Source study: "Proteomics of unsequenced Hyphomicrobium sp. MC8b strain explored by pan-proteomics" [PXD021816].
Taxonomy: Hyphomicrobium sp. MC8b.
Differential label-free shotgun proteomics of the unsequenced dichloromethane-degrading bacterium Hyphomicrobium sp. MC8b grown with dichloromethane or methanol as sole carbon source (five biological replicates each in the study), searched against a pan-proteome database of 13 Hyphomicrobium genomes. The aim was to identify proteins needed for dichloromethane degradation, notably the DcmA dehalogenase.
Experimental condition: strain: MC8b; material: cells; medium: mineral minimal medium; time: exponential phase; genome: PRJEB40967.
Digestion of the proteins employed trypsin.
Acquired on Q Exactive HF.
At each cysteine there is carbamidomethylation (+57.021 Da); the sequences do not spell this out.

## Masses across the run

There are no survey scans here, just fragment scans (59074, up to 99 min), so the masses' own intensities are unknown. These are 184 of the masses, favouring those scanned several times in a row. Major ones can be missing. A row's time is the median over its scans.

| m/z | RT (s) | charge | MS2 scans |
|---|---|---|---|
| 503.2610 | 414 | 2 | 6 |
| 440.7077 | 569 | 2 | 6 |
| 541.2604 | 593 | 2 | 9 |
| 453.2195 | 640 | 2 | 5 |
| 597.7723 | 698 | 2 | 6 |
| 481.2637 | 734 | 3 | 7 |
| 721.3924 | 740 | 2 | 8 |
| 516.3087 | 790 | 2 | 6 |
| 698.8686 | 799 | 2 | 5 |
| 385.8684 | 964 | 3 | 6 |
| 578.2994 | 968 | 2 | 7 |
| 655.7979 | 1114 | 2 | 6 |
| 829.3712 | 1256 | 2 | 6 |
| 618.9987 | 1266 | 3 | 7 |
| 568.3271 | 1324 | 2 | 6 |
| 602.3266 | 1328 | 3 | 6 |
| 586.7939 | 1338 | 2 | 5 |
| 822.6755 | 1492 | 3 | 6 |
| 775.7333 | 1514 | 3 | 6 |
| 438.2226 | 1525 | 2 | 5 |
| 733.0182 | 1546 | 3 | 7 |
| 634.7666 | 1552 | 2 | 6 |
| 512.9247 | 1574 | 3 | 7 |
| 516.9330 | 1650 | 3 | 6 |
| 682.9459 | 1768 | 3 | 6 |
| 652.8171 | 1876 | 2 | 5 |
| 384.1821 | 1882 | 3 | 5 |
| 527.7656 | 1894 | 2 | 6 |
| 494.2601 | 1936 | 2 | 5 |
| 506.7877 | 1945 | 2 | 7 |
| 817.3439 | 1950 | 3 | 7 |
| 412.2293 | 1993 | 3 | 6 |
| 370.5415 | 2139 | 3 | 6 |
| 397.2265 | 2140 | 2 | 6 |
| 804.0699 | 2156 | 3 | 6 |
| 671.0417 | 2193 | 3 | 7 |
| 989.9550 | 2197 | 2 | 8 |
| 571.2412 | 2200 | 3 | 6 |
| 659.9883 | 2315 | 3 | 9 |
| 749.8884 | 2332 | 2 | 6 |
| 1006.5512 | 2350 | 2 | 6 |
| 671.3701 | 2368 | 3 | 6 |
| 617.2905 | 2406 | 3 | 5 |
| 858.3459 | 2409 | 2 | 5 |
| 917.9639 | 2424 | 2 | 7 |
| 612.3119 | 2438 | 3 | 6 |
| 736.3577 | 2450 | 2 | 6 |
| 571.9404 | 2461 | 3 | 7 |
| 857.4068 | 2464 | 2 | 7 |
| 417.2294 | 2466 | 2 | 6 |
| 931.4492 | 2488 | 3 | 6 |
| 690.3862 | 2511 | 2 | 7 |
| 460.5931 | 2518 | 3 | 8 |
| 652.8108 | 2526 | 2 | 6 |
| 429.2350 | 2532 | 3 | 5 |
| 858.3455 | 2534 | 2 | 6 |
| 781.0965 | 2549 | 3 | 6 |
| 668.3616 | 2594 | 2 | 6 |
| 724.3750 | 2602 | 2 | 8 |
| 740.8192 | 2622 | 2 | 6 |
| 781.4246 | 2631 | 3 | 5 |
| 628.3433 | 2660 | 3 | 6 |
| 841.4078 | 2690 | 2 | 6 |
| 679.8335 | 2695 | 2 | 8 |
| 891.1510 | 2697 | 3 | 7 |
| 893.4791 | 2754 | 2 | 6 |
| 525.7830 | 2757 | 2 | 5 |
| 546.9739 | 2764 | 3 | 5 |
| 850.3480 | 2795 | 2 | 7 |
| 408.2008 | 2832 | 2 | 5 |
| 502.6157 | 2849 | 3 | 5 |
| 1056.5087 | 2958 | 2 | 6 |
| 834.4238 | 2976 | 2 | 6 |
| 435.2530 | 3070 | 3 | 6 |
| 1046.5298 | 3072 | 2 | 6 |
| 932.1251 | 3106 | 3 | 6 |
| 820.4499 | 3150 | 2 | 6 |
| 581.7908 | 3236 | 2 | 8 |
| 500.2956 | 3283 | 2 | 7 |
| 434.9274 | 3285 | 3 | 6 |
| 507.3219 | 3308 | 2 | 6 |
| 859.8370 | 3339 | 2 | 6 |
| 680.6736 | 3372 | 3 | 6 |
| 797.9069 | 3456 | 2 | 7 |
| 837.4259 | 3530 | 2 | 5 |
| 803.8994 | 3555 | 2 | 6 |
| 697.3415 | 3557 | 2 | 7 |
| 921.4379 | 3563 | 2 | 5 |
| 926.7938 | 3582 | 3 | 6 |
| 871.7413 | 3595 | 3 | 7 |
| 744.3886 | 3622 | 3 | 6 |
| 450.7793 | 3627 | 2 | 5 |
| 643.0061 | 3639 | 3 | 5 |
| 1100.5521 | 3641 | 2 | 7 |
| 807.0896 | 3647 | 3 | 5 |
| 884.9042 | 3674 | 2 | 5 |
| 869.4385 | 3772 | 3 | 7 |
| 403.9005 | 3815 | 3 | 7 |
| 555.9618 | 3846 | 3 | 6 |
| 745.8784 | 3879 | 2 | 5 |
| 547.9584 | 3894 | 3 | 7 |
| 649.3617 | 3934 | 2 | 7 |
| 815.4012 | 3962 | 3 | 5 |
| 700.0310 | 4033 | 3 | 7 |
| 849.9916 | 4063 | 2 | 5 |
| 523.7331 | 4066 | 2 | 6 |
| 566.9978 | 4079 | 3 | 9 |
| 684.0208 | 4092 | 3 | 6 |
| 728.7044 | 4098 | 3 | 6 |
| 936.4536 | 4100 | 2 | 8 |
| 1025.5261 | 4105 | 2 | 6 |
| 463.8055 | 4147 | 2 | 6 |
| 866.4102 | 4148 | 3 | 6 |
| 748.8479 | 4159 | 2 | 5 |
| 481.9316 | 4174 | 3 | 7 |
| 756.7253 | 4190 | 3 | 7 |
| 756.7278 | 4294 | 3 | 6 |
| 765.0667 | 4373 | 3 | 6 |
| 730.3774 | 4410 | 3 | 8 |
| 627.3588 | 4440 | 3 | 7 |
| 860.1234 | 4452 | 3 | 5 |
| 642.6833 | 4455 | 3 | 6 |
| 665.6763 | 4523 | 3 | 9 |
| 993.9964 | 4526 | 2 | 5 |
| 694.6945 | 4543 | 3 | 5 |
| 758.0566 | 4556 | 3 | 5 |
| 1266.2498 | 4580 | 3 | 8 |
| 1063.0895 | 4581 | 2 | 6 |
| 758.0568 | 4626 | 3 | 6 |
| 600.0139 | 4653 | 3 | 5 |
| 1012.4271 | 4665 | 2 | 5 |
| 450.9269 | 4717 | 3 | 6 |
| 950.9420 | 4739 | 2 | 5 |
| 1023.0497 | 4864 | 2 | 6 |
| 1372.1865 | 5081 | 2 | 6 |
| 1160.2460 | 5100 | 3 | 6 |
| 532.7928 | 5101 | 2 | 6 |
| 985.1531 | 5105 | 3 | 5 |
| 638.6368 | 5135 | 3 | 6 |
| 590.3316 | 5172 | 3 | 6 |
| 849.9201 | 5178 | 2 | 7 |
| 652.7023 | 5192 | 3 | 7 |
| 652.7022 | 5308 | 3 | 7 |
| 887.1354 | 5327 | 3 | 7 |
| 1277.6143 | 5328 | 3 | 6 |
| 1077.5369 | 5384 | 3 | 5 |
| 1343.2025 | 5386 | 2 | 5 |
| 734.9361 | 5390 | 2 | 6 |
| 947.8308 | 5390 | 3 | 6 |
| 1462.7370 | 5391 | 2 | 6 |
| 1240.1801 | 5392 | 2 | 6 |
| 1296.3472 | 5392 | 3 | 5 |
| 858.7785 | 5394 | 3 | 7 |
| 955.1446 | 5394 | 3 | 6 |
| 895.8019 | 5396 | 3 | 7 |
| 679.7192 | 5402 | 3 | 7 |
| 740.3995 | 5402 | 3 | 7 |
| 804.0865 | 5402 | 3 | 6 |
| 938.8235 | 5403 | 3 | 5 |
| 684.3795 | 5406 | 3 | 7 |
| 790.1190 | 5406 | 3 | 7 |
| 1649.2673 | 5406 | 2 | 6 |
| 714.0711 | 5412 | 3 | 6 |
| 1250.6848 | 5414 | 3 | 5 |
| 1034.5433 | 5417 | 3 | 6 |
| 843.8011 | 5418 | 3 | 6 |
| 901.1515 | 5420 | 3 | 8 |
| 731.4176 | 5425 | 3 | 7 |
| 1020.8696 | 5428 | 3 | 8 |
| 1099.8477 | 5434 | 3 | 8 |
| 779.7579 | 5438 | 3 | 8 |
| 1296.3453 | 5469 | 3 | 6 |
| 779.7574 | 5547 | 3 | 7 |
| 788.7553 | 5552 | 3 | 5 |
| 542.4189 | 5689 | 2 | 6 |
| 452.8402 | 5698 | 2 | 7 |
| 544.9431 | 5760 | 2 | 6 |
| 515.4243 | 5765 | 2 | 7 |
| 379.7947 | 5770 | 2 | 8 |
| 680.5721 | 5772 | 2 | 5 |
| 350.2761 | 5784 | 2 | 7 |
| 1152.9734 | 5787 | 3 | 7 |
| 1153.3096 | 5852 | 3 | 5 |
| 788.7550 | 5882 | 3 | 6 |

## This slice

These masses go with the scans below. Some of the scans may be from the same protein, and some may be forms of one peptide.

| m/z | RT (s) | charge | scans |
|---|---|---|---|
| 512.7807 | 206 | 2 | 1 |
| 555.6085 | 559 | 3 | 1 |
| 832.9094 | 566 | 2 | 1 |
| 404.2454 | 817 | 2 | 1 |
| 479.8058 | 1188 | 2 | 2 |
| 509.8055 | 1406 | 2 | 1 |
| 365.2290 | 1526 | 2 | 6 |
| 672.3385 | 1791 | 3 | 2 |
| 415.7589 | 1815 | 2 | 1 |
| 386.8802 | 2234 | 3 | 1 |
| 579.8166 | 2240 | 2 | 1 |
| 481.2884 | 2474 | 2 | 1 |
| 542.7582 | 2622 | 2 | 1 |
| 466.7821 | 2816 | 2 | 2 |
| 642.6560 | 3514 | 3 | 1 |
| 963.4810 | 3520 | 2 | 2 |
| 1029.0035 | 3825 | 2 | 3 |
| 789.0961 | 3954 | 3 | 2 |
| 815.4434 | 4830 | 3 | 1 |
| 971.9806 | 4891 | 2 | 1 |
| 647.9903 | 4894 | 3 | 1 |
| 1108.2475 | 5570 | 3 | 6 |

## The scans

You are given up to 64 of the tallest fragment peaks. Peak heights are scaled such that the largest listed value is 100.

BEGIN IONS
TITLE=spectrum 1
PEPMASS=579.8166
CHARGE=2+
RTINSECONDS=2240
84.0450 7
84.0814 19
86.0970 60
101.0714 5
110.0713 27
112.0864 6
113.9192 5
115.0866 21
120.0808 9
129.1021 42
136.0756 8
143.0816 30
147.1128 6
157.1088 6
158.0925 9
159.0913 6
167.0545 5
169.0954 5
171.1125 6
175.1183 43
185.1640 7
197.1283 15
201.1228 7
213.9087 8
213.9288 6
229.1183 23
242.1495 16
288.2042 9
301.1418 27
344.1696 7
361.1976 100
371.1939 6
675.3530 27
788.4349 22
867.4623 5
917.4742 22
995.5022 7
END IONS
Fragment assignments: 175.12 -> y1; 361.20 -> y2; 675.35 -> y5; 788.43 -> y6; 917.47 -> y7; 143.08 -> b2; 242.15 -> b3; 371.19 -> b4; 157.11 -> y1-H2O; 158.09 -> y1-NH3; 344.17 -> y2-NH3; 115.09 -> a2; 171.11 -> internal AV; 201.12 -> internal VE-CO; 229.12 -> internal VE; 84.05 -> Imm-E-H2O; 84.08 -> Imm-K-NH3; 86.10 -> Imm-L/I; 112.09 -> Imm-R-NH3; 159.09 -> Imm-W
Possible sequences:
1. AAVELAKDWR, 0.99
From: ATP-dependent protease subunit HslV (hslV, A0A1I7NT76, Hyphomicrobium facile)

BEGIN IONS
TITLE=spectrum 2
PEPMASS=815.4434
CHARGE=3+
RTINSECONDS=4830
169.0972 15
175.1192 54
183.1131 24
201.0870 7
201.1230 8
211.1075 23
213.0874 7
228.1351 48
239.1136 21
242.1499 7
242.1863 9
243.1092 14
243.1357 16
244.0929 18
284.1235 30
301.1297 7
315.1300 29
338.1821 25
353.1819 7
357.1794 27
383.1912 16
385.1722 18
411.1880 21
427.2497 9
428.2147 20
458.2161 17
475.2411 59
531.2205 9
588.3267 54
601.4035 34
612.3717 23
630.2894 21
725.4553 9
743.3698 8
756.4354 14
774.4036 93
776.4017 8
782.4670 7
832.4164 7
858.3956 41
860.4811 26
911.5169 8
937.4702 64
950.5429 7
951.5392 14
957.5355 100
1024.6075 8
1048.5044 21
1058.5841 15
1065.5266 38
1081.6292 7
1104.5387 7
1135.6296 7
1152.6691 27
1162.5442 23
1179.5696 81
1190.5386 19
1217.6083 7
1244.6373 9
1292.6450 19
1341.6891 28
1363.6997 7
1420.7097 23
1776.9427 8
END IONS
Fragment assignments: 175.12 -> y1; 338.18 -> y2; 475.24 -> y3; 588.33 -> y4; 774.40 -> y5; 937.47 -> y6; 1065.53 -> y7; 1179.57 -> y8; 1292.65 -> y9; 1363.70 -> y10; 1420.71 -> y11; 228.14 -> b2; 357.18 -> b3; 428.21 -> b4; 782.47 -> b7; 911.52 -> b8; 1024.61 -> b9; 1081.63 -> b10; 1152.67 -> b11; 458.22 -> y3-NH3; 1048.50 -> y7-NH3; 1162.54 -> y8-NH3; 211.11 -> b2-NH3; 411.19 -> b4-NH3; 1135.63 -> b11-NH3; 201.09 -> internal EA; 242.15 -> internal LGA; 242.19 -> internal LK; 243.11 -> internal NQ; 243.14 -> internal LE; 244.09 -> internal NE; 301.13 -> internal HY; 315.13 -> internal NEA
Possible sequences:
1. LNEALKLELGAINQYWLHYR, 0.99

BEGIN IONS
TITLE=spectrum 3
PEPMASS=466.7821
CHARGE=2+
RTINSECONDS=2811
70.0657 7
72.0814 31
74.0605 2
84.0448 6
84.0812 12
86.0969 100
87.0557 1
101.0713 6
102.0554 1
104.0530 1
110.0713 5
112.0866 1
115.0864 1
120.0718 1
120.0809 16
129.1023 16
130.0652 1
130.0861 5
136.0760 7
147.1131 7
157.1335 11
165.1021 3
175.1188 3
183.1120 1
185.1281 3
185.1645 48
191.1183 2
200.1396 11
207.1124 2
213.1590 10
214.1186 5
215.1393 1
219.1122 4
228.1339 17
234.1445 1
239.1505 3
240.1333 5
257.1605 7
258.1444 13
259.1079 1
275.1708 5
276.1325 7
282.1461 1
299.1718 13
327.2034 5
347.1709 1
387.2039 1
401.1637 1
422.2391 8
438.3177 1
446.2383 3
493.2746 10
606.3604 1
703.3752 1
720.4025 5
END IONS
Fragment assignments: 147.11 -> y1; 275.17 -> y2; 422.24 -> y3; 493.27 -> y4; 606.36 -> y5; 720.40 -> y6; 213.16 -> b2; 327.20 -> b3; 129.10 -> y1-H2O; 130.09 -> y1-NH3; 257.16 -> y2-H2O; 258.14 -> y2-NH3; 703.38 -> y6-NH3; 185.16 -> a2; 157.13 -> internal IA-CO; 185.13 -> internal IA; 191.12 -> internal AF-CO; 200.14 -> internal NI-CO; 214.12 -> internal VN; 219.11 -> internal AF; 228.13 -> internal NI; 276.13 -> internal FQ; 299.17 -> internal NIA; 347.17 -> internal AFQ; 446.24 -> internal NIAF; 72.08 -> Imm-V; 84.04 -> Imm-Q-NH3; 84.08 -> Imm-K-NH3; 86.10 -> Imm-L/I; 87.06 -> Imm-N; 101.07 -> Imm-Q; 120.08 -> Imm-F
Possible sequences:
1. LVNIAFQK, 0.99
From: NADPH2:quinone reductase (SAMN04488557_0835, A0A1I7MZA8, Hyphomicrobium facile)

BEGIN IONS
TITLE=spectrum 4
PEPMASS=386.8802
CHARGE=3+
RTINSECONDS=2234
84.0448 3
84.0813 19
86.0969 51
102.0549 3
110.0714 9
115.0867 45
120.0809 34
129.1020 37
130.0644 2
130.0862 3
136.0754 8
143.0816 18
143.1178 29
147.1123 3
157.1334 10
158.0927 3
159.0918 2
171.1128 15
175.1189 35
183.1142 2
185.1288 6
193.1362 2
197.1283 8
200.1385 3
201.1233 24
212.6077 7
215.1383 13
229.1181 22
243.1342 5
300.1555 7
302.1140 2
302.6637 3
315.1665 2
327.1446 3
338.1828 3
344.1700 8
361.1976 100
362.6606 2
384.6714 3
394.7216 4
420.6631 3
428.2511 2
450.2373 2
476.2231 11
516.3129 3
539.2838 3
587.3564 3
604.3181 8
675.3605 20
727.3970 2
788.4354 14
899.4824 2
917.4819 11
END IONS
Same neutral mass as scan 1, in a different charge state and at about the same time. The peaks in common include that scan's b2, y1, y2, y5, y6 and y7.
Fragment assignments: 175.12 -> y1; 361.20 -> y2; 476.22 -> y3; 604.32 -> y4; 302.66 -> y4^2; 675.36 -> y5; 338.18 -> y5^2; 788.44 -> y6; 394.72 -> y6^2; 917.48 -> y7; 143.08 -> b2; 158.09 -> y1-NH3; 344.17 -> y2-NH3; 899.48 -> y7-H2O; 450.24 -> y7-H2O^2; 115.09 -> a2; 143.12 -> internal AV-CO; 157.13 -> internal LA-CO; 171.11 -> internal AV; 185.13 -> internal LA; 200.14 -> internal AK; 201.12 -> internal VE-CO; 215.14 -> internal EL-CO; 229.12 -> internal VE; 243.13 -> internal EL; 300.16 -> internal AVE; 302.11 -> internal DW; 315.17 -> internal AKD; 428.25 -> internal LAKD; 84.04 -> Imm-E-H2O; 84.08 -> Imm-K-NH3; 86.10 -> Imm-L/I; 102.05 -> Imm-E; 159.09 -> Imm-W
Possible sequences:
1. AAVELAKDWR, 0.99
From: ATP-dependent protease subunit HslV (hslV, A0A1I7NT76, Hyphomicrobium facile)

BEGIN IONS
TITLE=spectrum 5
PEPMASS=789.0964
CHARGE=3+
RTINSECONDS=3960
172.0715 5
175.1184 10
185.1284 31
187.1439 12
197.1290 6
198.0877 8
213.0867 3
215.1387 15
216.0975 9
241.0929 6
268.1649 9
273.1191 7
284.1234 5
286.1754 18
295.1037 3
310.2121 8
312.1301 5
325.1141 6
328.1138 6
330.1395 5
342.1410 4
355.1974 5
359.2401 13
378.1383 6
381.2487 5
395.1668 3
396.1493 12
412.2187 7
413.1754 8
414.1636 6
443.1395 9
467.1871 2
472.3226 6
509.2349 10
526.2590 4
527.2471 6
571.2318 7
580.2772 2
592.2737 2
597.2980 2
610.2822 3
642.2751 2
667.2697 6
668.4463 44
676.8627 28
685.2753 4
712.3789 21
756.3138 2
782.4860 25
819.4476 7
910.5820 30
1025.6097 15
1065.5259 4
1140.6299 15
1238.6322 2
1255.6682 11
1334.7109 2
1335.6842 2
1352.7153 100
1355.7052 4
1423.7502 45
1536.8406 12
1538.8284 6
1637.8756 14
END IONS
Fragment assignments: 175.12 -> y1; 359.24 -> y3; 472.32 -> y4; 668.45 -> y6; 782.49 -> y7; 910.58 -> y8; 1025.61 -> y9; 1140.63 -> y10; 1255.67 -> y11; 1352.72 -> y12; 676.86 -> y12^2; 1423.75 -> y13; 712.38 -> y13^2; 1536.84 -> y14; 1637.88 -> y15; 819.45 -> y15^2; 185.13 -> b2; 286.18 -> b3; 1238.63 -> y11-NH3; 1334.71 -> y12-H2O; 1335.68 -> y12-NH3; 268.16 -> b3-H2O; 526.26 -> b6-H2O; 527.25 -> b6-NH3; 597.30 -> b7-H2O; 172.07 -> internal NG; 187.14 -> internal IT-CO; 197.13 -> internal PV; 198.09 -> internal TN-H2O; 213.09 -> internal PD; 215.14 -> internal IT; 216.10 -> internal TN; 273.12 -> internal TNG; 284.12 -> internal APD; 310.21 -> internal PVI; 328.11 -> internal PDD; 330.14 -> internal NGSA; 381.25 -> internal PVIA; 443.14 -> internal PDDD; 571.23 -> internal PDDDK; 685.28 -> internal PDDDKN
Possible sequences:
1. AITNGSAITIAPDDDKNPVIALR, 0.99
From: DNA-directed RNA polymerase subunit omega (rpoZ, N0BDF4, Hyphomicrobium denitrificans)

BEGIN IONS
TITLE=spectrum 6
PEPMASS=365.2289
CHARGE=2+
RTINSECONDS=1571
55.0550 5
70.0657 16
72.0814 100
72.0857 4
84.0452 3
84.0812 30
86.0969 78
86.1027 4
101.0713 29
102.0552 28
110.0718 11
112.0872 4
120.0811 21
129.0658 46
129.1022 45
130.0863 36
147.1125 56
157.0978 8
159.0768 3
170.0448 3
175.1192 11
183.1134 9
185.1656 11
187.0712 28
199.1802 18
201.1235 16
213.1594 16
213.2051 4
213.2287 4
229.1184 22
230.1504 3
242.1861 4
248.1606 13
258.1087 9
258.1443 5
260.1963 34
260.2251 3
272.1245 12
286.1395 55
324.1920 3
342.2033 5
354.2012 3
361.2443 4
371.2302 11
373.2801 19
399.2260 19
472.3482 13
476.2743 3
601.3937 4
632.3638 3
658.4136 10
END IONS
Fragment assignments: 147.11 -> y1; 260.20 -> y2; 373.28 -> y3; 472.35 -> y4; 601.39 -> y5; 658.41 -> y6; 129.07 -> b2; 258.11 -> b3; 129.10 -> y1-H2O; 130.09 -> y1-NH3; 242.19 -> y2-H2O; 101.07 -> a2; 159.08 -> internal GE-CO; 185.17 -> internal VL-CO; 187.07 -> internal GE; 201.12 -> internal EV-CO; 213.16 -> internal VL; 229.12 -> internal EV; 286.14 -> internal GEV; 324.19 -> internal EVL-H2O; 342.20 -> internal EVL; 399.23 -> internal GEVL; 72.08 -> Imm-V; 84.05 -> Imm-E-H2O; 84.08 -> Imm-K-NH3; 86.10 -> Imm-L/I; 102.06 -> Imm-E
Possible sequences:
1. AGEVLIK, 0.99
From: NADPH2:quinone reductase (SAMN04488557_0835, A0A1I7MZA8, Hyphomicrobium facile)

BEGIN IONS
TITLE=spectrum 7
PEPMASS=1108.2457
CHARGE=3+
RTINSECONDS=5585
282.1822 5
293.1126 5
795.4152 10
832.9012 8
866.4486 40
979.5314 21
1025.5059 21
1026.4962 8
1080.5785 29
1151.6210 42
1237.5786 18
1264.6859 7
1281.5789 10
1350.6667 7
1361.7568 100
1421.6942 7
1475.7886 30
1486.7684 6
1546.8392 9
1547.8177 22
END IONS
Fragment assignments: nothing assigned
Possible sequences: no peptide assigned

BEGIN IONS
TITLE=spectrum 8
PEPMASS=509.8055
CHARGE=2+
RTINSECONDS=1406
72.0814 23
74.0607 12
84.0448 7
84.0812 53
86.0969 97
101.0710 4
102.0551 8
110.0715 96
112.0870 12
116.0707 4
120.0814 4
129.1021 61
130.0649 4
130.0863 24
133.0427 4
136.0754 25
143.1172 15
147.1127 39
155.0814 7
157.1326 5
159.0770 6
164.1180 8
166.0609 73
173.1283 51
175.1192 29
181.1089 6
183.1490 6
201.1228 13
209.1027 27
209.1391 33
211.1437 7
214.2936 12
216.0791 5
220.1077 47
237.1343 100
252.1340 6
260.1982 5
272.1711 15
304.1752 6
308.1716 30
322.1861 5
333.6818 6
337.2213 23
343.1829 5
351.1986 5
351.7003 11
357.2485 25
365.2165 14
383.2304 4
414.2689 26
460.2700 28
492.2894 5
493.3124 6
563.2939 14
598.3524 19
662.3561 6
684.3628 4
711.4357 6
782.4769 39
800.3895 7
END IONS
Fragment assignments: 147.11 -> y1; 260.20 -> y2; 357.25 -> y3; 414.27 -> y4; 598.35 -> y6; 711.44 -> y7; 782.48 -> y8; 460.27 -> y9^2; 237.13 -> b2; 308.17 -> b3; 662.36 -> b7; 129.10 -> y1-H2O; 130.09 -> y1-NH3; 383.23 -> y8-NH3^2; 209.14 -> a2; 155.08 -> internal PG; 173.13 -> internal IS-CO; 181.11 -> internal HA-CO; 183.15 -> internal PL-CO; 201.12 -> internal IS; 209.10 -> internal HA; 211.14 -> internal PL; 252.13 -> internal PGP; 322.19 -> internal HAI; 365.22 -> internal PGPL; 72.08 -> Imm-V; 84.08 -> Imm-K-NH3; 86.10 -> Imm-L/I; 110.07 -> Imm-H
Possible sequences:
1. VHAISPGPLK, 0.99
From: Enoyl-[acyl-carrier-protein] reductase [NADH] (SAMN04488557_0328, A0A1I7MUT4, Hyphomicrobium facile)

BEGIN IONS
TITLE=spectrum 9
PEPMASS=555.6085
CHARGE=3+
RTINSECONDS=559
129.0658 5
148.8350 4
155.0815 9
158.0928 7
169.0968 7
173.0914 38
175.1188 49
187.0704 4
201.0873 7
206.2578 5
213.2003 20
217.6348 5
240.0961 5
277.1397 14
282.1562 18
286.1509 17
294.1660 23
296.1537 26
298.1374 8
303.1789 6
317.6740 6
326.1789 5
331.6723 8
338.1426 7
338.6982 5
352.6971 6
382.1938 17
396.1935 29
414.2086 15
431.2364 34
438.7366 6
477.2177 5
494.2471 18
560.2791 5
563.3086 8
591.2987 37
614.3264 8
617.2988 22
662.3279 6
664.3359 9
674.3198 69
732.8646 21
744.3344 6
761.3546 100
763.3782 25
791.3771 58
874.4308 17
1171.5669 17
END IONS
Fragment assignments: 175.12 -> y1; 303.18 -> y2; 431.24 -> y3; 560.28 -> y4; 617.30 -> y5; 674.32 -> y6; 761.35 -> y7; 874.43 -> y8; 1171.57 -> y11; 664.34 -> y12^2; 732.86 -> y13^2; 201.09 -> b2; 338.14 -> b3; 494.25 -> b4; 591.30 -> b5; 296.15 -> b5^2; 662.33 -> b6; 331.67 -> b6^2; 791.38 -> b7; 396.19 -> b7^2; 158.09 -> y1-NH3; 286.15 -> y2-NH3; 414.21 -> y3-NH3; 744.33 -> y7-NH3; 477.22 -> b4-NH3; 173.09 -> a2; 763.38 -> a7; 169.10 -> internal PA; 187.07 -> internal GE; 294.17 -> internal HR; 298.14 -> internal PAE
Possible sequences:
1. AEHRPAELSGGEQQR, 0.99
From: Lipoprotein-releasing system ATP-binding protein (SAMN04488557_2047, A0A1I7NGB6, Hyphomicrobium facile)

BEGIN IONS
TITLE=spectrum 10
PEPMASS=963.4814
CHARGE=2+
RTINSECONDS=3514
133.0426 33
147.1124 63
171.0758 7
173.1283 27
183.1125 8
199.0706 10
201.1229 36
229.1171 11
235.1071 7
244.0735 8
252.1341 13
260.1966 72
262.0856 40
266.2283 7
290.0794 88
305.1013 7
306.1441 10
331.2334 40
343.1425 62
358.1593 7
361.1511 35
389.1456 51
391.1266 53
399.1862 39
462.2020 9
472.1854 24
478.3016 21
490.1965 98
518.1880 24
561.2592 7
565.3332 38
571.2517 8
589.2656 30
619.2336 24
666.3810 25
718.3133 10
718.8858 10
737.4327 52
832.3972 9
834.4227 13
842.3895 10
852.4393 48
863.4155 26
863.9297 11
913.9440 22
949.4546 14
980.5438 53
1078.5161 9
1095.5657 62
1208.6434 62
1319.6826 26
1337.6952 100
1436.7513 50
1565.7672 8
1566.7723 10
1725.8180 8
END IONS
Fragment assignments: 147.11 -> y1; 260.20 -> y2; 331.23 -> y3; 478.30 -> y4; 565.33 -> y5; 666.38 -> y6; 852.44 -> y8; 980.54 -> y9; 1095.57 -> y10; 1208.64 -> y11; 1337.70 -> y12; 1436.75 -> y13; 718.89 -> y13^2; 1725.82 -> y15; 863.42 -> y15^2; 913.94 -> y16^2; 201.12 -> b2; 361.15 -> b3; 490.20 -> b4; 589.27 -> b5; 718.31 -> b6; 834.42 -> y8-H2O; 1319.68 -> y12-H2O; 183.11 -> b2-H2O; 343.14 -> b3-H2O; 472.19 -> b4-H2O; 571.25 -> b5-H2O; 173.13 -> a2; 462.20 -> a4; 229.12 -> internal EV; 235.11 -> internal SF; 244.07 -> internal TC-H2O; 262.09 -> internal TC; 290.08 -> internal CE; 306.14 -> internal SFA; 358.16 -> internal EVT[+27.9949]; 389.15 -> internal CEV; 391.13 -> internal TCE; 518.19 -> internal CEVT[+27.9949]; 133.04 -> Imm-C(cam)
Possible sequences:
1. VTCEVT[+27.9949]LDKDATSFALK, 0.90
From: Peroxiredoxin, Ohr subfamily (SAMN04488557_3407, A0A1I7NTG5, Hyphomicrobium facile)

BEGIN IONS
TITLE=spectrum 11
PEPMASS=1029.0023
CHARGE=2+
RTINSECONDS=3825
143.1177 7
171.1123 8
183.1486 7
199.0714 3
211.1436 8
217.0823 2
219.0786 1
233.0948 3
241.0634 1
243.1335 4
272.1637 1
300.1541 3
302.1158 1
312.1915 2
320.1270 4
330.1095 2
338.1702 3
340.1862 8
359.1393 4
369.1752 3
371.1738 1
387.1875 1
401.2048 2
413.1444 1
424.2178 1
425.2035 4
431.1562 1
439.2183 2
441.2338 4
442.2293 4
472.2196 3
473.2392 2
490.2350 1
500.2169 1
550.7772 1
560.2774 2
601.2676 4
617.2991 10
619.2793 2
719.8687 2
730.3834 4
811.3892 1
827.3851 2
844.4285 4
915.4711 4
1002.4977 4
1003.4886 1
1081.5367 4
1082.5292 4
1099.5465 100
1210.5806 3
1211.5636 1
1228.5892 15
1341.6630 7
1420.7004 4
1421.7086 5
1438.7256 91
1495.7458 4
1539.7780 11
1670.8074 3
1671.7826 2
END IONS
Fragment assignments: 473.24 -> y5; 560.28 -> y6; 617.30 -> y7; 730.38 -> y8; 844.43 -> y9; 915.47 -> y10; 1002.50 -> y11; 1099.55 -> y12; 1228.59 -> y13; 1341.66 -> y14; 1438.73 -> y15; 719.87 -> y15^2; 1539.78 -> y16; 1670.81 -> y17; 171.11 -> b2; 300.15 -> b3; 387.19 -> b4; 619.28 -> b6; 827.39 -> y9-NH3; 1081.54 -> y12-H2O; 1082.53 -> y12-NH3; 1210.58 -> y13-H2O; 1211.56 -> y13-NH3; 1420.70 -> y15-H2O; 1421.71 -> y15-NH3; 369.18 -> b4-H2O; 500.22 -> b5-H2O; 601.27 -> b6-H2O; 811.39 -> b8-H2O; 143.12 -> a2; 272.16 -> a3; 183.15 -> internal PL-CO; 199.07 -> internal ES-H2O; 211.14 -> internal PL; 217.08 -> internal ES; 219.08 -> internal SM; 233.09 -> internal MT; 243.13 -> internal LE; 302.12 -> internal SMT-H2O; 312.19 -> internal TPL; 320.13 -> internal SMT; 340.19 -> internal PLE; 441.23 -> internal TPLE
Possible sequences:
1. GLESMTPLEPSANIGSGAGP[+15.9949]R, 0.70
From: DNA-directed RNA polymerase subunit omega (rpoZ, N0BDF4, Hyphomicrobium denitrificans), if the peptide is right

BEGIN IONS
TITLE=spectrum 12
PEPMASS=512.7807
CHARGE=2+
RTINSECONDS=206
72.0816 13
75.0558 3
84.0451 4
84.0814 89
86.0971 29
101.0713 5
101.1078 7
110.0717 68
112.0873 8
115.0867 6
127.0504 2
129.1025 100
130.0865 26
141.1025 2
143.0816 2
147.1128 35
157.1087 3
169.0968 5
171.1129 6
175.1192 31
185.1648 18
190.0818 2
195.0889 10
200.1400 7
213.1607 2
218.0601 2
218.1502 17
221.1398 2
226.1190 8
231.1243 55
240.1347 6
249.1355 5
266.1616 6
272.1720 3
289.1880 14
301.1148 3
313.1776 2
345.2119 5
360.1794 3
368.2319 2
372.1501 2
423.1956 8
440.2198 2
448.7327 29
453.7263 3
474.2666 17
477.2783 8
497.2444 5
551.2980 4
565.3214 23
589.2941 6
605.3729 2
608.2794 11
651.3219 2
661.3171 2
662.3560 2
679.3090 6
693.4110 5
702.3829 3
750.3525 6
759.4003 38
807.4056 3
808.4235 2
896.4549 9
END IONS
Fragment assignments: 147.11 -> y1; 218.15 -> y2; 289.19 -> y3; 474.27 -> y5; 589.29 -> y6; 702.38 -> y7; 759.40 -> y8; 896.45 -> y9; 448.73 -> y9^2; 266.16 -> b2; 551.30 -> b5; 807.41 -> b8; 129.10 -> y1-H2O; 130.09 -> y1-NH3; 200.14 -> y2-H2O; 440.22 -> y9-NH3^2; 249.14 -> b2-NH3; 360.18 -> b7-NH3^2; 101.11 -> a1; 301.11 -> internal DGQ; 372.15 -> internal DGQA; 423.20 -> internal HGLD; 84.05 -> Imm-Q-NH3; 84.08 -> Imm-K-NH3; 86.10 -> Imm-L/I; 101.07 -> Imm-Q; 110.07 -> Imm-H
Possible sequences:
1. KHGLDGQAAK, 0.99
From: Peroxiredoxin, Ohr subfamily (SAMN04488557_3407, A0A1I7NTG5, Hyphomicrobium facile)

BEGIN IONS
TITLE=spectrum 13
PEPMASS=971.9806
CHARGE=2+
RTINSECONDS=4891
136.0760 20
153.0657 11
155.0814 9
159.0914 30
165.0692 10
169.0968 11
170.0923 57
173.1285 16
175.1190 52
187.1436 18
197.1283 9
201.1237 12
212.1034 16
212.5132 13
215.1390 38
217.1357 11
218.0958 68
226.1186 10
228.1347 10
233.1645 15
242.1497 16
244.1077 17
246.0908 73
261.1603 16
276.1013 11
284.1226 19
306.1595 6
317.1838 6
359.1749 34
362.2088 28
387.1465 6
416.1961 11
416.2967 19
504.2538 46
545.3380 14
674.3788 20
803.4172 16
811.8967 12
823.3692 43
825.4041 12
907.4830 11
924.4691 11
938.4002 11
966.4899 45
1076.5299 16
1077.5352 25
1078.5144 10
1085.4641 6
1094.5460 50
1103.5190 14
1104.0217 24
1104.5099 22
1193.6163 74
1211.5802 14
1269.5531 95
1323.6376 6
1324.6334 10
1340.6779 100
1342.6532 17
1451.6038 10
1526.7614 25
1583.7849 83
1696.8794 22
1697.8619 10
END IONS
Fragment assignments: 175.12 -> y1; 416.30 -> y3; 545.34 -> y4; 674.38 -> y5; 966.49 -> y7; 1094.55 -> y8; 1193.62 -> y9; 1340.68 -> y10; 1526.76 -> y11; 1583.78 -> y12; 1696.88 -> y13; 246.09 -> b2; 359.17 -> b3; 416.20 -> b4; 1076.53 -> y8-H2O; 218.10 -> a2; 228.13 -> internal VQ; 244.11 -> internal GW; 136.08 -> Imm-Y; 159.09 -> Imm-W; 1077.54 -> y8-H2O+i
Possible sequences:
1. NMIGWFVQYEEEKLR picked at isotope +1, 0.99

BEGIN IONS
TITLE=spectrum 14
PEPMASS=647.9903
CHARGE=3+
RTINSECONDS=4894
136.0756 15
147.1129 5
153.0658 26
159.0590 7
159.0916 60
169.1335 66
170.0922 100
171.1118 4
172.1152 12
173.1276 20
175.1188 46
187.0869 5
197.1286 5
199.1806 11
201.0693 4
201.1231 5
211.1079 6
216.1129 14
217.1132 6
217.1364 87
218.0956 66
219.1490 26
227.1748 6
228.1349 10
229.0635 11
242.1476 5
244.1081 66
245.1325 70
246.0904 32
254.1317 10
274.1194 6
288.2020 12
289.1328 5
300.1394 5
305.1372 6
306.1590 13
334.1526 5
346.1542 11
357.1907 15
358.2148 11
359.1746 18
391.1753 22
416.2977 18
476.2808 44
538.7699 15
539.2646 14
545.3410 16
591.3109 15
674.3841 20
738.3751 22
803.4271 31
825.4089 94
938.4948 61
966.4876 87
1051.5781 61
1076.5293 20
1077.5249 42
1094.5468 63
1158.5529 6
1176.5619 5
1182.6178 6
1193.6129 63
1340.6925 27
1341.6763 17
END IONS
Fragment assignments: 175.12 -> y1; 288.20 -> y2; 416.30 -> y3; 545.34 -> y4; 674.38 -> y5; 803.43 -> y6; 966.49 -> y7; 1094.55 -> y8; 1193.61 -> y9; 1340.69 -> y10; 246.09 -> b2; 359.17 -> b3; 1076.53 -> y8-H2O; 1077.52 -> y8-NH3; 538.77 -> y8-H2O^2; 539.26 -> y8-NH3^2; 229.06 -> b2-NH3; 218.10 -> a2; 171.11 -> internal IG; 216.11 -> internal GW-CO; 228.13 -> internal VQ; 244.11 -> internal GW; 306.16 -> internal WF-CO; 334.15 -> internal WF; 357.19 -> internal IGW; 391.18 -> internal GWF; 136.08 -> Imm-Y; 159.09 -> Imm-W
Possible sequences:
1. NMIGWFVQYEEEKLR, 0.99
Looks chimeric with: LMLLSFDSTLR [z=2] - 245.13 -> b2; 358.21 -> b3; 476.28 -> y4; 591.31 -> y5; 738.38 -> y6; 825.41 -> y7; 938.49 -> y8; 1051.58 -> y9; 1182.62 -> y10

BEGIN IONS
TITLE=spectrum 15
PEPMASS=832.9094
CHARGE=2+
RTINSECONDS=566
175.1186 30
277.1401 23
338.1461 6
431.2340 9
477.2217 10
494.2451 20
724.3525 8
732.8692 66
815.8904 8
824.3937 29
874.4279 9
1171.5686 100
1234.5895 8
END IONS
The same neutral mass as scan 9, at another charge and at about the same time. The peaks in common include that scan's b3, b4, y1, y3, y8, y11 and y13^2.
Fragment assignments: 175.12 -> y1; 431.23 -> y3; 874.43 -> y8; 1171.57 -> y11; 732.87 -> y13^2; 338.15 -> b3; 494.25 -> b4; 1234.59 -> b12; 724.35 -> y13-NH3^2; 477.22 -> b4-NH3; 824.39 -> parent-NH3^2
Possible sequences:
1. AEHRPAELSGGEQQR, 0.90
From: Lipoprotein-releasing system ATP-binding protein (SAMN04488557_2047, A0A1I7NGB6, Hyphomicrobium facile)

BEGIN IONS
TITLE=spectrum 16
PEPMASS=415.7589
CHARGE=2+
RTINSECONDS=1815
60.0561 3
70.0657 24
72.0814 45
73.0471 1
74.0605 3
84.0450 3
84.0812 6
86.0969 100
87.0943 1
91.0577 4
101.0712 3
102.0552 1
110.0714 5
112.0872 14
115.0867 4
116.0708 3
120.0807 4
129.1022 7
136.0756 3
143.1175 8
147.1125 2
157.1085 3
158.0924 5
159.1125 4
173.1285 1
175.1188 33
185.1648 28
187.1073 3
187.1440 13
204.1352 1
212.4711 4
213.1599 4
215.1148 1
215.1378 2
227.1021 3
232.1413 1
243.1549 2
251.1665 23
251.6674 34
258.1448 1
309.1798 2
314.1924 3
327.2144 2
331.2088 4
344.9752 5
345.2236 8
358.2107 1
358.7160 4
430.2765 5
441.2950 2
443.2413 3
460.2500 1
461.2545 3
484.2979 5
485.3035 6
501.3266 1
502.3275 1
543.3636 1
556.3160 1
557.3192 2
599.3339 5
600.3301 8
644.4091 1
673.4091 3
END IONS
Fragment assignments: 175.12 -> y1; 232.14 -> y2; 331.21 -> y3; 430.28 -> y4; 543.36 -> y5; 644.41 -> y6; 187.11 -> b2; 157.11 -> y1-H2O; 158.09 -> y1-NH3; 215.11 -> y2-NH3; 314.19 -> y6-NH3^2; 159.11 -> a2; 185.16 -> internal LV-CO; 187.14 -> internal TL-CO; 213.16 -> internal LV; 215.14 -> internal TL; 72.08 -> Imm-V; 74.06 -> Imm-T; 86.10 -> Imm-L/I; 112.09 -> Imm-R-NH3
Possible sequences:
1. VSTLVVGR, 0.99
From: Sporulation related domain-containing protein (SAMN04488557_1824, A0A1I7NEH0, Hyphomicrobium facile)

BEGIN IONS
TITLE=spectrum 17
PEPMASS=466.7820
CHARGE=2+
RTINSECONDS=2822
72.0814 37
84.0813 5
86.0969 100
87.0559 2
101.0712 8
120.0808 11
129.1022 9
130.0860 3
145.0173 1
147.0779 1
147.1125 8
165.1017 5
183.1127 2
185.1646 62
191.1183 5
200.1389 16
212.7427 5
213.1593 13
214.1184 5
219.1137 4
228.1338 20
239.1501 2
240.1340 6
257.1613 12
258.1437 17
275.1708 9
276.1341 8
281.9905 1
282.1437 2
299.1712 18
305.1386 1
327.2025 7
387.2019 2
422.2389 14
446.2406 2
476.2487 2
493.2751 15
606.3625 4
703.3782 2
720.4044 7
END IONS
Same precursor as scan 3 and at about the same time. Shared peaks include scan 3's b2, b3, y1, y2, y3, y4, y5 and y6.
Fragment assignments: 147.11 -> y1; 275.17 -> y2; 422.24 -> y3; 493.28 -> y4; 606.36 -> y5; 720.40 -> y6; 213.16 -> b2; 327.20 -> b3; 129.10 -> y1-H2O; 130.09 -> y1-NH3; 257.16 -> y2-H2O; 258.14 -> y2-NH3; 476.25 -> y4-NH3; 703.38 -> y6-NH3; 185.16 -> a2; 191.12 -> internal AF-CO; 200.14 -> internal NI-CO; 214.12 -> internal VN; 219.11 -> internal AF; 228.13 -> internal NI; 276.13 -> internal FQ; 299.17 -> internal NIA; 446.24 -> internal NIAF; 72.08 -> Imm-V; 84.08 -> Imm-K-NH3; 86.10 -> Imm-L/I; 87.06 -> Imm-N; 101.07 -> Imm-Q; 120.08 -> Imm-F
Possible sequences:
1. LVNIAFQK, 0.99
From: NADPH2:quinone reductase (SAMN04488557_0835, A0A1I7MZA8, Hyphomicrobium facile)

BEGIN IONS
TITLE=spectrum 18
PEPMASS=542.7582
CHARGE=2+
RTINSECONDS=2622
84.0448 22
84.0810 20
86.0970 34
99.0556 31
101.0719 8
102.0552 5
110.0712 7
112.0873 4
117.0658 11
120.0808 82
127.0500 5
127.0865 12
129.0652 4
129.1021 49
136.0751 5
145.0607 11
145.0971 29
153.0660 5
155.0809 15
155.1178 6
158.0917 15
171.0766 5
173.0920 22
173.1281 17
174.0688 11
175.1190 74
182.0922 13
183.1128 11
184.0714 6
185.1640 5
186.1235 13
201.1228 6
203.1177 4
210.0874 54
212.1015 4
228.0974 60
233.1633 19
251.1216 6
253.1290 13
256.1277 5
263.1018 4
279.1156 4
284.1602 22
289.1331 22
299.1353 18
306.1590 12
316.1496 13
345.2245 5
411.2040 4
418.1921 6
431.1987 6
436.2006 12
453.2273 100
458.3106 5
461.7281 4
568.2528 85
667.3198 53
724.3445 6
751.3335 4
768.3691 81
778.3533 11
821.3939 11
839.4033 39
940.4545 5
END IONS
Fragment assignments: 175.12 -> y1; 306.16 -> y2; 453.23 -> y3; 568.25 -> y4; 667.32 -> y5; 768.37 -> y6; 839.40 -> y7; 940.45 -> y8; 145.06 -> b2; 418.19 -> b5; 158.09 -> y1-NH3; 289.13 -> y2-NH3; 436.20 -> y3-NH3; 821.39 -> y7-H2O; 411.20 -> y7-H2O^2; 461.73 -> y8-H2O^2; 127.05 -> b2-H2O; 228.10 -> b3-H2O; 299.14 -> b4-H2O; 117.07 -> a2; 145.10 -> internal TA-CO; 155.08 -> internal TA-H2O; 173.09 -> internal TA; 173.13 -> internal TV-CO; 183.11 -> internal TV-H2O; 201.12 -> internal TV; 251.12 -> internal FM-CO; 263.10 -> internal DF; 279.12 -> internal FM; 316.15 -> internal TVD; 112.09 -> Imm-R-NH3; 120.08 -> Imm-F
Possible sequences:
1. GSTATVDFMR, 0.99
From: a variant or close relative of NADPH2:quinone reductase (SAMN04488557_0835, A0A1I7MZA8, Hyphomicrobium facile)

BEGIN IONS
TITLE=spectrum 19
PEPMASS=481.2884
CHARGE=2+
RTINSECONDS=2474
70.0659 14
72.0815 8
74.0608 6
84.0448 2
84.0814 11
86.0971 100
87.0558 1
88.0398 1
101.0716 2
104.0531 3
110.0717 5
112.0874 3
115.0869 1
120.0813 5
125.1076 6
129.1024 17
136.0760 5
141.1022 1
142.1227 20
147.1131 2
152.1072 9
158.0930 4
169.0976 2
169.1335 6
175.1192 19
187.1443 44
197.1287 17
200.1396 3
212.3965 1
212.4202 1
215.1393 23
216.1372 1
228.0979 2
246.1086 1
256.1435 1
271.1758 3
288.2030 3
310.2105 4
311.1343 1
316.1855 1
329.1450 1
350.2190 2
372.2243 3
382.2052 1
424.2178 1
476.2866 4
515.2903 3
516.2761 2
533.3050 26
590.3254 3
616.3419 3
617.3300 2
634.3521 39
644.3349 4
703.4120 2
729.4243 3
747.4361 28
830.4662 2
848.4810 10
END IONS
Fragment assignments: 175.12 -> y1; 288.20 -> y2; 476.29 -> y4; 533.31 -> y5; 634.35 -> y6; 747.44 -> y7; 848.48 -> y8; 215.14 -> b2; 158.09 -> y1-NH3; 271.18 -> y2-NH3; 372.22 -> y3-NH3; 515.29 -> y5-H2O; 516.28 -> y5-NH3; 616.34 -> y6-H2O; 617.33 -> y6-NH3; 729.42 -> y7-H2O; 830.47 -> y8-H2O; 197.13 -> b2-H2O; 310.21 -> b3-H2O; 187.14 -> a2; 228.10 -> internal TGS-H2O; 246.11 -> internal TGS; 316.19 -> internal TLT; 74.06 -> Imm-T; 86.10 -> Imm-L/I; 112.09 -> Imm-R-NH3
Possible sequences:
1. LTLTGSTLR, 0.50
2. LTITGSTLR, 0.50
Leucine and isoleucine cannot be told apart here.
From: NADPH2:quinone reductase (SAMN04488557_0835, A0A1I7MZA8, Hyphomicrobium facile)

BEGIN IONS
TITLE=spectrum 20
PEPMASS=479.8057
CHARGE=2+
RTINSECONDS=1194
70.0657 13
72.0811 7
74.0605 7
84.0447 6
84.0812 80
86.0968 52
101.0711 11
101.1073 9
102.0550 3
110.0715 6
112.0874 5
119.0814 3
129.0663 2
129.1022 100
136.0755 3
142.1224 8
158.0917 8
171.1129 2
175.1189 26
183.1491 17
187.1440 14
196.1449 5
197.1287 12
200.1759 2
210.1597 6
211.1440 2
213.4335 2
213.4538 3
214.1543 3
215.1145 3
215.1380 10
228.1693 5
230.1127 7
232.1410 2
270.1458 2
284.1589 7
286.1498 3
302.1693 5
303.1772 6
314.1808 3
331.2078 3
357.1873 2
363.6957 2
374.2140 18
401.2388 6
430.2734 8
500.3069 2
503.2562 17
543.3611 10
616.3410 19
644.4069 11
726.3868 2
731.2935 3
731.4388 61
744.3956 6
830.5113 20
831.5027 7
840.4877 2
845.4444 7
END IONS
Against scan 16, the neutral mass is about 128.09 Da heavier. Recurring here: that scan's y1, y2, y3, y4, y5 and y6.
Fragment assignments: 175.12 -> y1; 232.14 -> y2; 331.21 -> y3; 430.27 -> y4; 543.36 -> y5; 644.41 -> y6; 731.44 -> y7; 830.51 -> y8; 228.17 -> b2; 158.09 -> y1-NH3; 215.11 -> y2-NH3; 314.18 -> y3-NH3; 210.16 -> b2-H2O; 211.14 -> b2-NH3; 101.11 -> a1; 200.18 -> a2; 284.16 -> internal STL-H2O; 302.17 -> internal STL; 401.24 -> internal VSTL; 72.08 -> Imm-V; 74.06 -> Imm-T; 84.08 -> Imm-K-NH3; 86.10 -> Imm-L/I; 112.09 -> Imm-R-NH3
Possible sequences:
1. KVSTLVVGR, 0.99
From: Sporulation related domain-containing protein (SAMN04488557_1824, A0A1I7NEH0, Hyphomicrobium facile)

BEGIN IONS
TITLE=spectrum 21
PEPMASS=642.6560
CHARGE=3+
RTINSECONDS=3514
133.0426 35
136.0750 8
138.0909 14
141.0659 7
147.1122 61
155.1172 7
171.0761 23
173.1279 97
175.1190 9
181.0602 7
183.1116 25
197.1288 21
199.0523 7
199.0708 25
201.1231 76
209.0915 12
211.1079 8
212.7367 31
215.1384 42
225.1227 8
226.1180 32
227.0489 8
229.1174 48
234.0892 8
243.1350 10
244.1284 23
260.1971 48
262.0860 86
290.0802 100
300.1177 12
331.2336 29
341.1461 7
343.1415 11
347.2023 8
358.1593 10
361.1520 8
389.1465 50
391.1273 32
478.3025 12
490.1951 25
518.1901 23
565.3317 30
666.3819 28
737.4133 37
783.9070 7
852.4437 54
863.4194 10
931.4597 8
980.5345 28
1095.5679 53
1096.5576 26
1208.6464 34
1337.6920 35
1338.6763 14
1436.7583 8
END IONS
Same neutral mass as scan 10, at another charge and at about the same time. Shared peaks include scan 10's y6, y8, y9, y10, y11, y12, y13 and y15^2.
Fragment assignments: 147.11 -> y1; 260.20 -> y2; 331.23 -> y3; 478.30 -> y4; 565.33 -> y5; 666.38 -> y6; 737.41 -> y7; 852.44 -> y8; 980.53 -> y9; 1095.57 -> y10; 1208.65 -> y11; 1337.69 -> y12; 1436.76 -> y13; 863.42 -> y15^2; 201.12 -> b2; 361.15 -> b3; 490.20 -> b4; 183.11 -> b2-H2O; 343.14 -> b3-H2O; 173.13 -> a2; 211.11 -> internal EV-H2O; 215.14 -> internal T[+27.9949]L-CO; 225.12 -> internal T[+27.9949]L-H2O; 229.12 -> internal EV; 234.09 -> internal TC-CO; 243.14 -> internal T[+27.9949]L; 244.13 -> internal DK; 262.09 -> internal TC; 290.08 -> internal CE; 358.16 -> internal EVT[+27.9949]; 389.15 -> internal CEV; 391.13 -> internal TCE; 518.19 -> internal CEVT[+27.9949]; 133.04 -> Imm-C(cam)
Possible sequences:
1. VTCEVT[+27.9949]LDKDATSFALK, 0.90
From: Peroxiredoxin, Ohr subfamily (SAMN04488557_3407, A0A1I7NTG5, Hyphomicrobium facile)

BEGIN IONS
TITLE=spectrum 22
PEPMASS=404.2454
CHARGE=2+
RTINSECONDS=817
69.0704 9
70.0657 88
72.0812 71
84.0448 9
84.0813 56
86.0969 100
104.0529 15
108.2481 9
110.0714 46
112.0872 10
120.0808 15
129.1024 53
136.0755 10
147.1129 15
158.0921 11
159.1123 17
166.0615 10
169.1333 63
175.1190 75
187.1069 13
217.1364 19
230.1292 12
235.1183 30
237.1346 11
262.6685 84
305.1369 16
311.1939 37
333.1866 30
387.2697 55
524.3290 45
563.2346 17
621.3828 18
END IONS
Fragment assignments: 175.12 -> y1; 387.27 -> y3; 524.33 -> y4; 262.67 -> y4^2; 621.38 -> y5; 311.19 -> y5^2; 187.11 -> b2; 158.09 -> y1-NH3; 159.11 -> a2; 235.12 -> internal PH; 237.13 -> internal HV; 70.07 -> Imm-P; 72.08 -> Imm-V; 86.10 -> Imm-L/I; 110.07 -> Imm-H; 112.09 -> Imm-R-NH3
Possible sequences:
1. VSPHVLR, 0.85
From: Tyrosine recombinase XerD (xerD, A0A1I7NRW6, Hyphomicrobium facile)

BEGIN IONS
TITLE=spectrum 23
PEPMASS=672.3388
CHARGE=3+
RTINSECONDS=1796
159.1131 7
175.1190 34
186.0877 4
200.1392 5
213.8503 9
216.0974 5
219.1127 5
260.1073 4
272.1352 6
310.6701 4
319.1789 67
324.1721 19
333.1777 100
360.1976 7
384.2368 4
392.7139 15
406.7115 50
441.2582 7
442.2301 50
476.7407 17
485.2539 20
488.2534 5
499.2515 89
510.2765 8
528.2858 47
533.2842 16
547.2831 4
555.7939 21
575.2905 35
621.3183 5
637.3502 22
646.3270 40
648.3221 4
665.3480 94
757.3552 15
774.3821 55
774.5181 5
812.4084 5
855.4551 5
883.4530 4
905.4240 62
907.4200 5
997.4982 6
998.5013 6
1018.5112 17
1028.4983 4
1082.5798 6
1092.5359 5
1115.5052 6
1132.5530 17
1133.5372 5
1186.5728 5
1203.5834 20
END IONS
Fragment assignments: nothing assigned
Possible sequences: none found

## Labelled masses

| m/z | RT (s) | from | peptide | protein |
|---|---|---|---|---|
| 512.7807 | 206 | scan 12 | KHGLDGQAAK | Peroxiredoxin, Ohr subfamily (A0A1I7NTG5) |
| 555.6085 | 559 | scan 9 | AEHRPAELSGGEQQR | Lipoprotein-releasing system ATP-binding protein (A0A1I7NGB6) |
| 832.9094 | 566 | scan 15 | AEHRPAELSGGEQQR | Lipoprotein-releasing system ATP-binding protein (A0A1I7NGB6) |
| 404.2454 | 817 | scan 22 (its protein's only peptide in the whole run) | VSPHVLR | xerD (rests on one peptide) |
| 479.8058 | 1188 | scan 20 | KVSTLVVGR | Sporulation related domain-containing protein (A0A1I7NEH0) |
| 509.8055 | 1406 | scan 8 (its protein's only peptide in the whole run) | VHAISPGPLK | Enoyl-[acyl-carrier-protein] reductase [NADH] (A0A1I7MUT4) (rests on one peptide) |
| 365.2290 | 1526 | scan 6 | AGEVLIK | NADPH2:quinone reductase (A0A1I7MZA8) |
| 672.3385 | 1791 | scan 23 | unknown | - |
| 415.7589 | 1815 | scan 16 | VSTLVVGR | Sporulation related domain-containing protein (A0A1I7NEH0) |
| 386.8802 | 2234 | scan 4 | AAVELAKDWR | hslV |
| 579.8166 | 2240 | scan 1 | AAVELAKDWR | hslV |
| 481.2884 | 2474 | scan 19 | LTLTGSTLR (I or L uncertain) | NADPH2:quinone reductase (A0A1I7MZA8) |
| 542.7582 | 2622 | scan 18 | GSTATVDFMR | a variant or close relative of NADPH2:quinone reductase (A0A1I7MZA8) |
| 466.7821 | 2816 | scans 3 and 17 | LVNIAFQK | NADPH2:quinone reductase (A0A1I7MZA8) |
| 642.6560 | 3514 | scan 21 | VTCEVT[+27.9949]LDKDATSFALK | Peroxiredoxin, Ohr subfamily (A0A1I7NTG5) |
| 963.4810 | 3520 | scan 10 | VTCEVT[+27.9949]LDKDATSFALK | Peroxiredoxin, Ohr subfamily (A0A1I7NTG5) |
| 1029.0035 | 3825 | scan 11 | GLESMTPLEPSANIGSGAGP[+15.9949]R (uncertain) | rpoZ, if the peptide is right |
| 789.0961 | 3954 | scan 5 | AITNGSAITIAPDDDKNPVIALR | rpoZ |
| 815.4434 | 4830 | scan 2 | LNEALKLELGAINQYWLHYR | - |
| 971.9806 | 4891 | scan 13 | NMIGWFVQYEEEKLR picked at isotope +1 | - |
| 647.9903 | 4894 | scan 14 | NMIGWFVQYEEEKLR | - |
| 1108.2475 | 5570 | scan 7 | unknown | - |

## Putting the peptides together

- Scans 3, 6, 17, 18 and 19: 4 peptides of NADPH2:quinone reductase (SAMN04488557_0835, A0A1I7MZA8, Hyphomicrobium facile) or of its close relatives.
- Scans 10, 12 and 21: 2 peptides of Peroxiredoxin, Ohr subfamily (SAMN04488557_3407, A0A1I7NTG5, Hyphomicrobium facile). These scans cover residues 65-91 of its 134 residues.
- Scans 16 and 20: 2 peptides of Sporulation related domain-containing protein (SAMN04488557_1824, A0A1I7NEH0, Hyphomicrobium facile). These scans cover residues 372-380 of its 593 residues.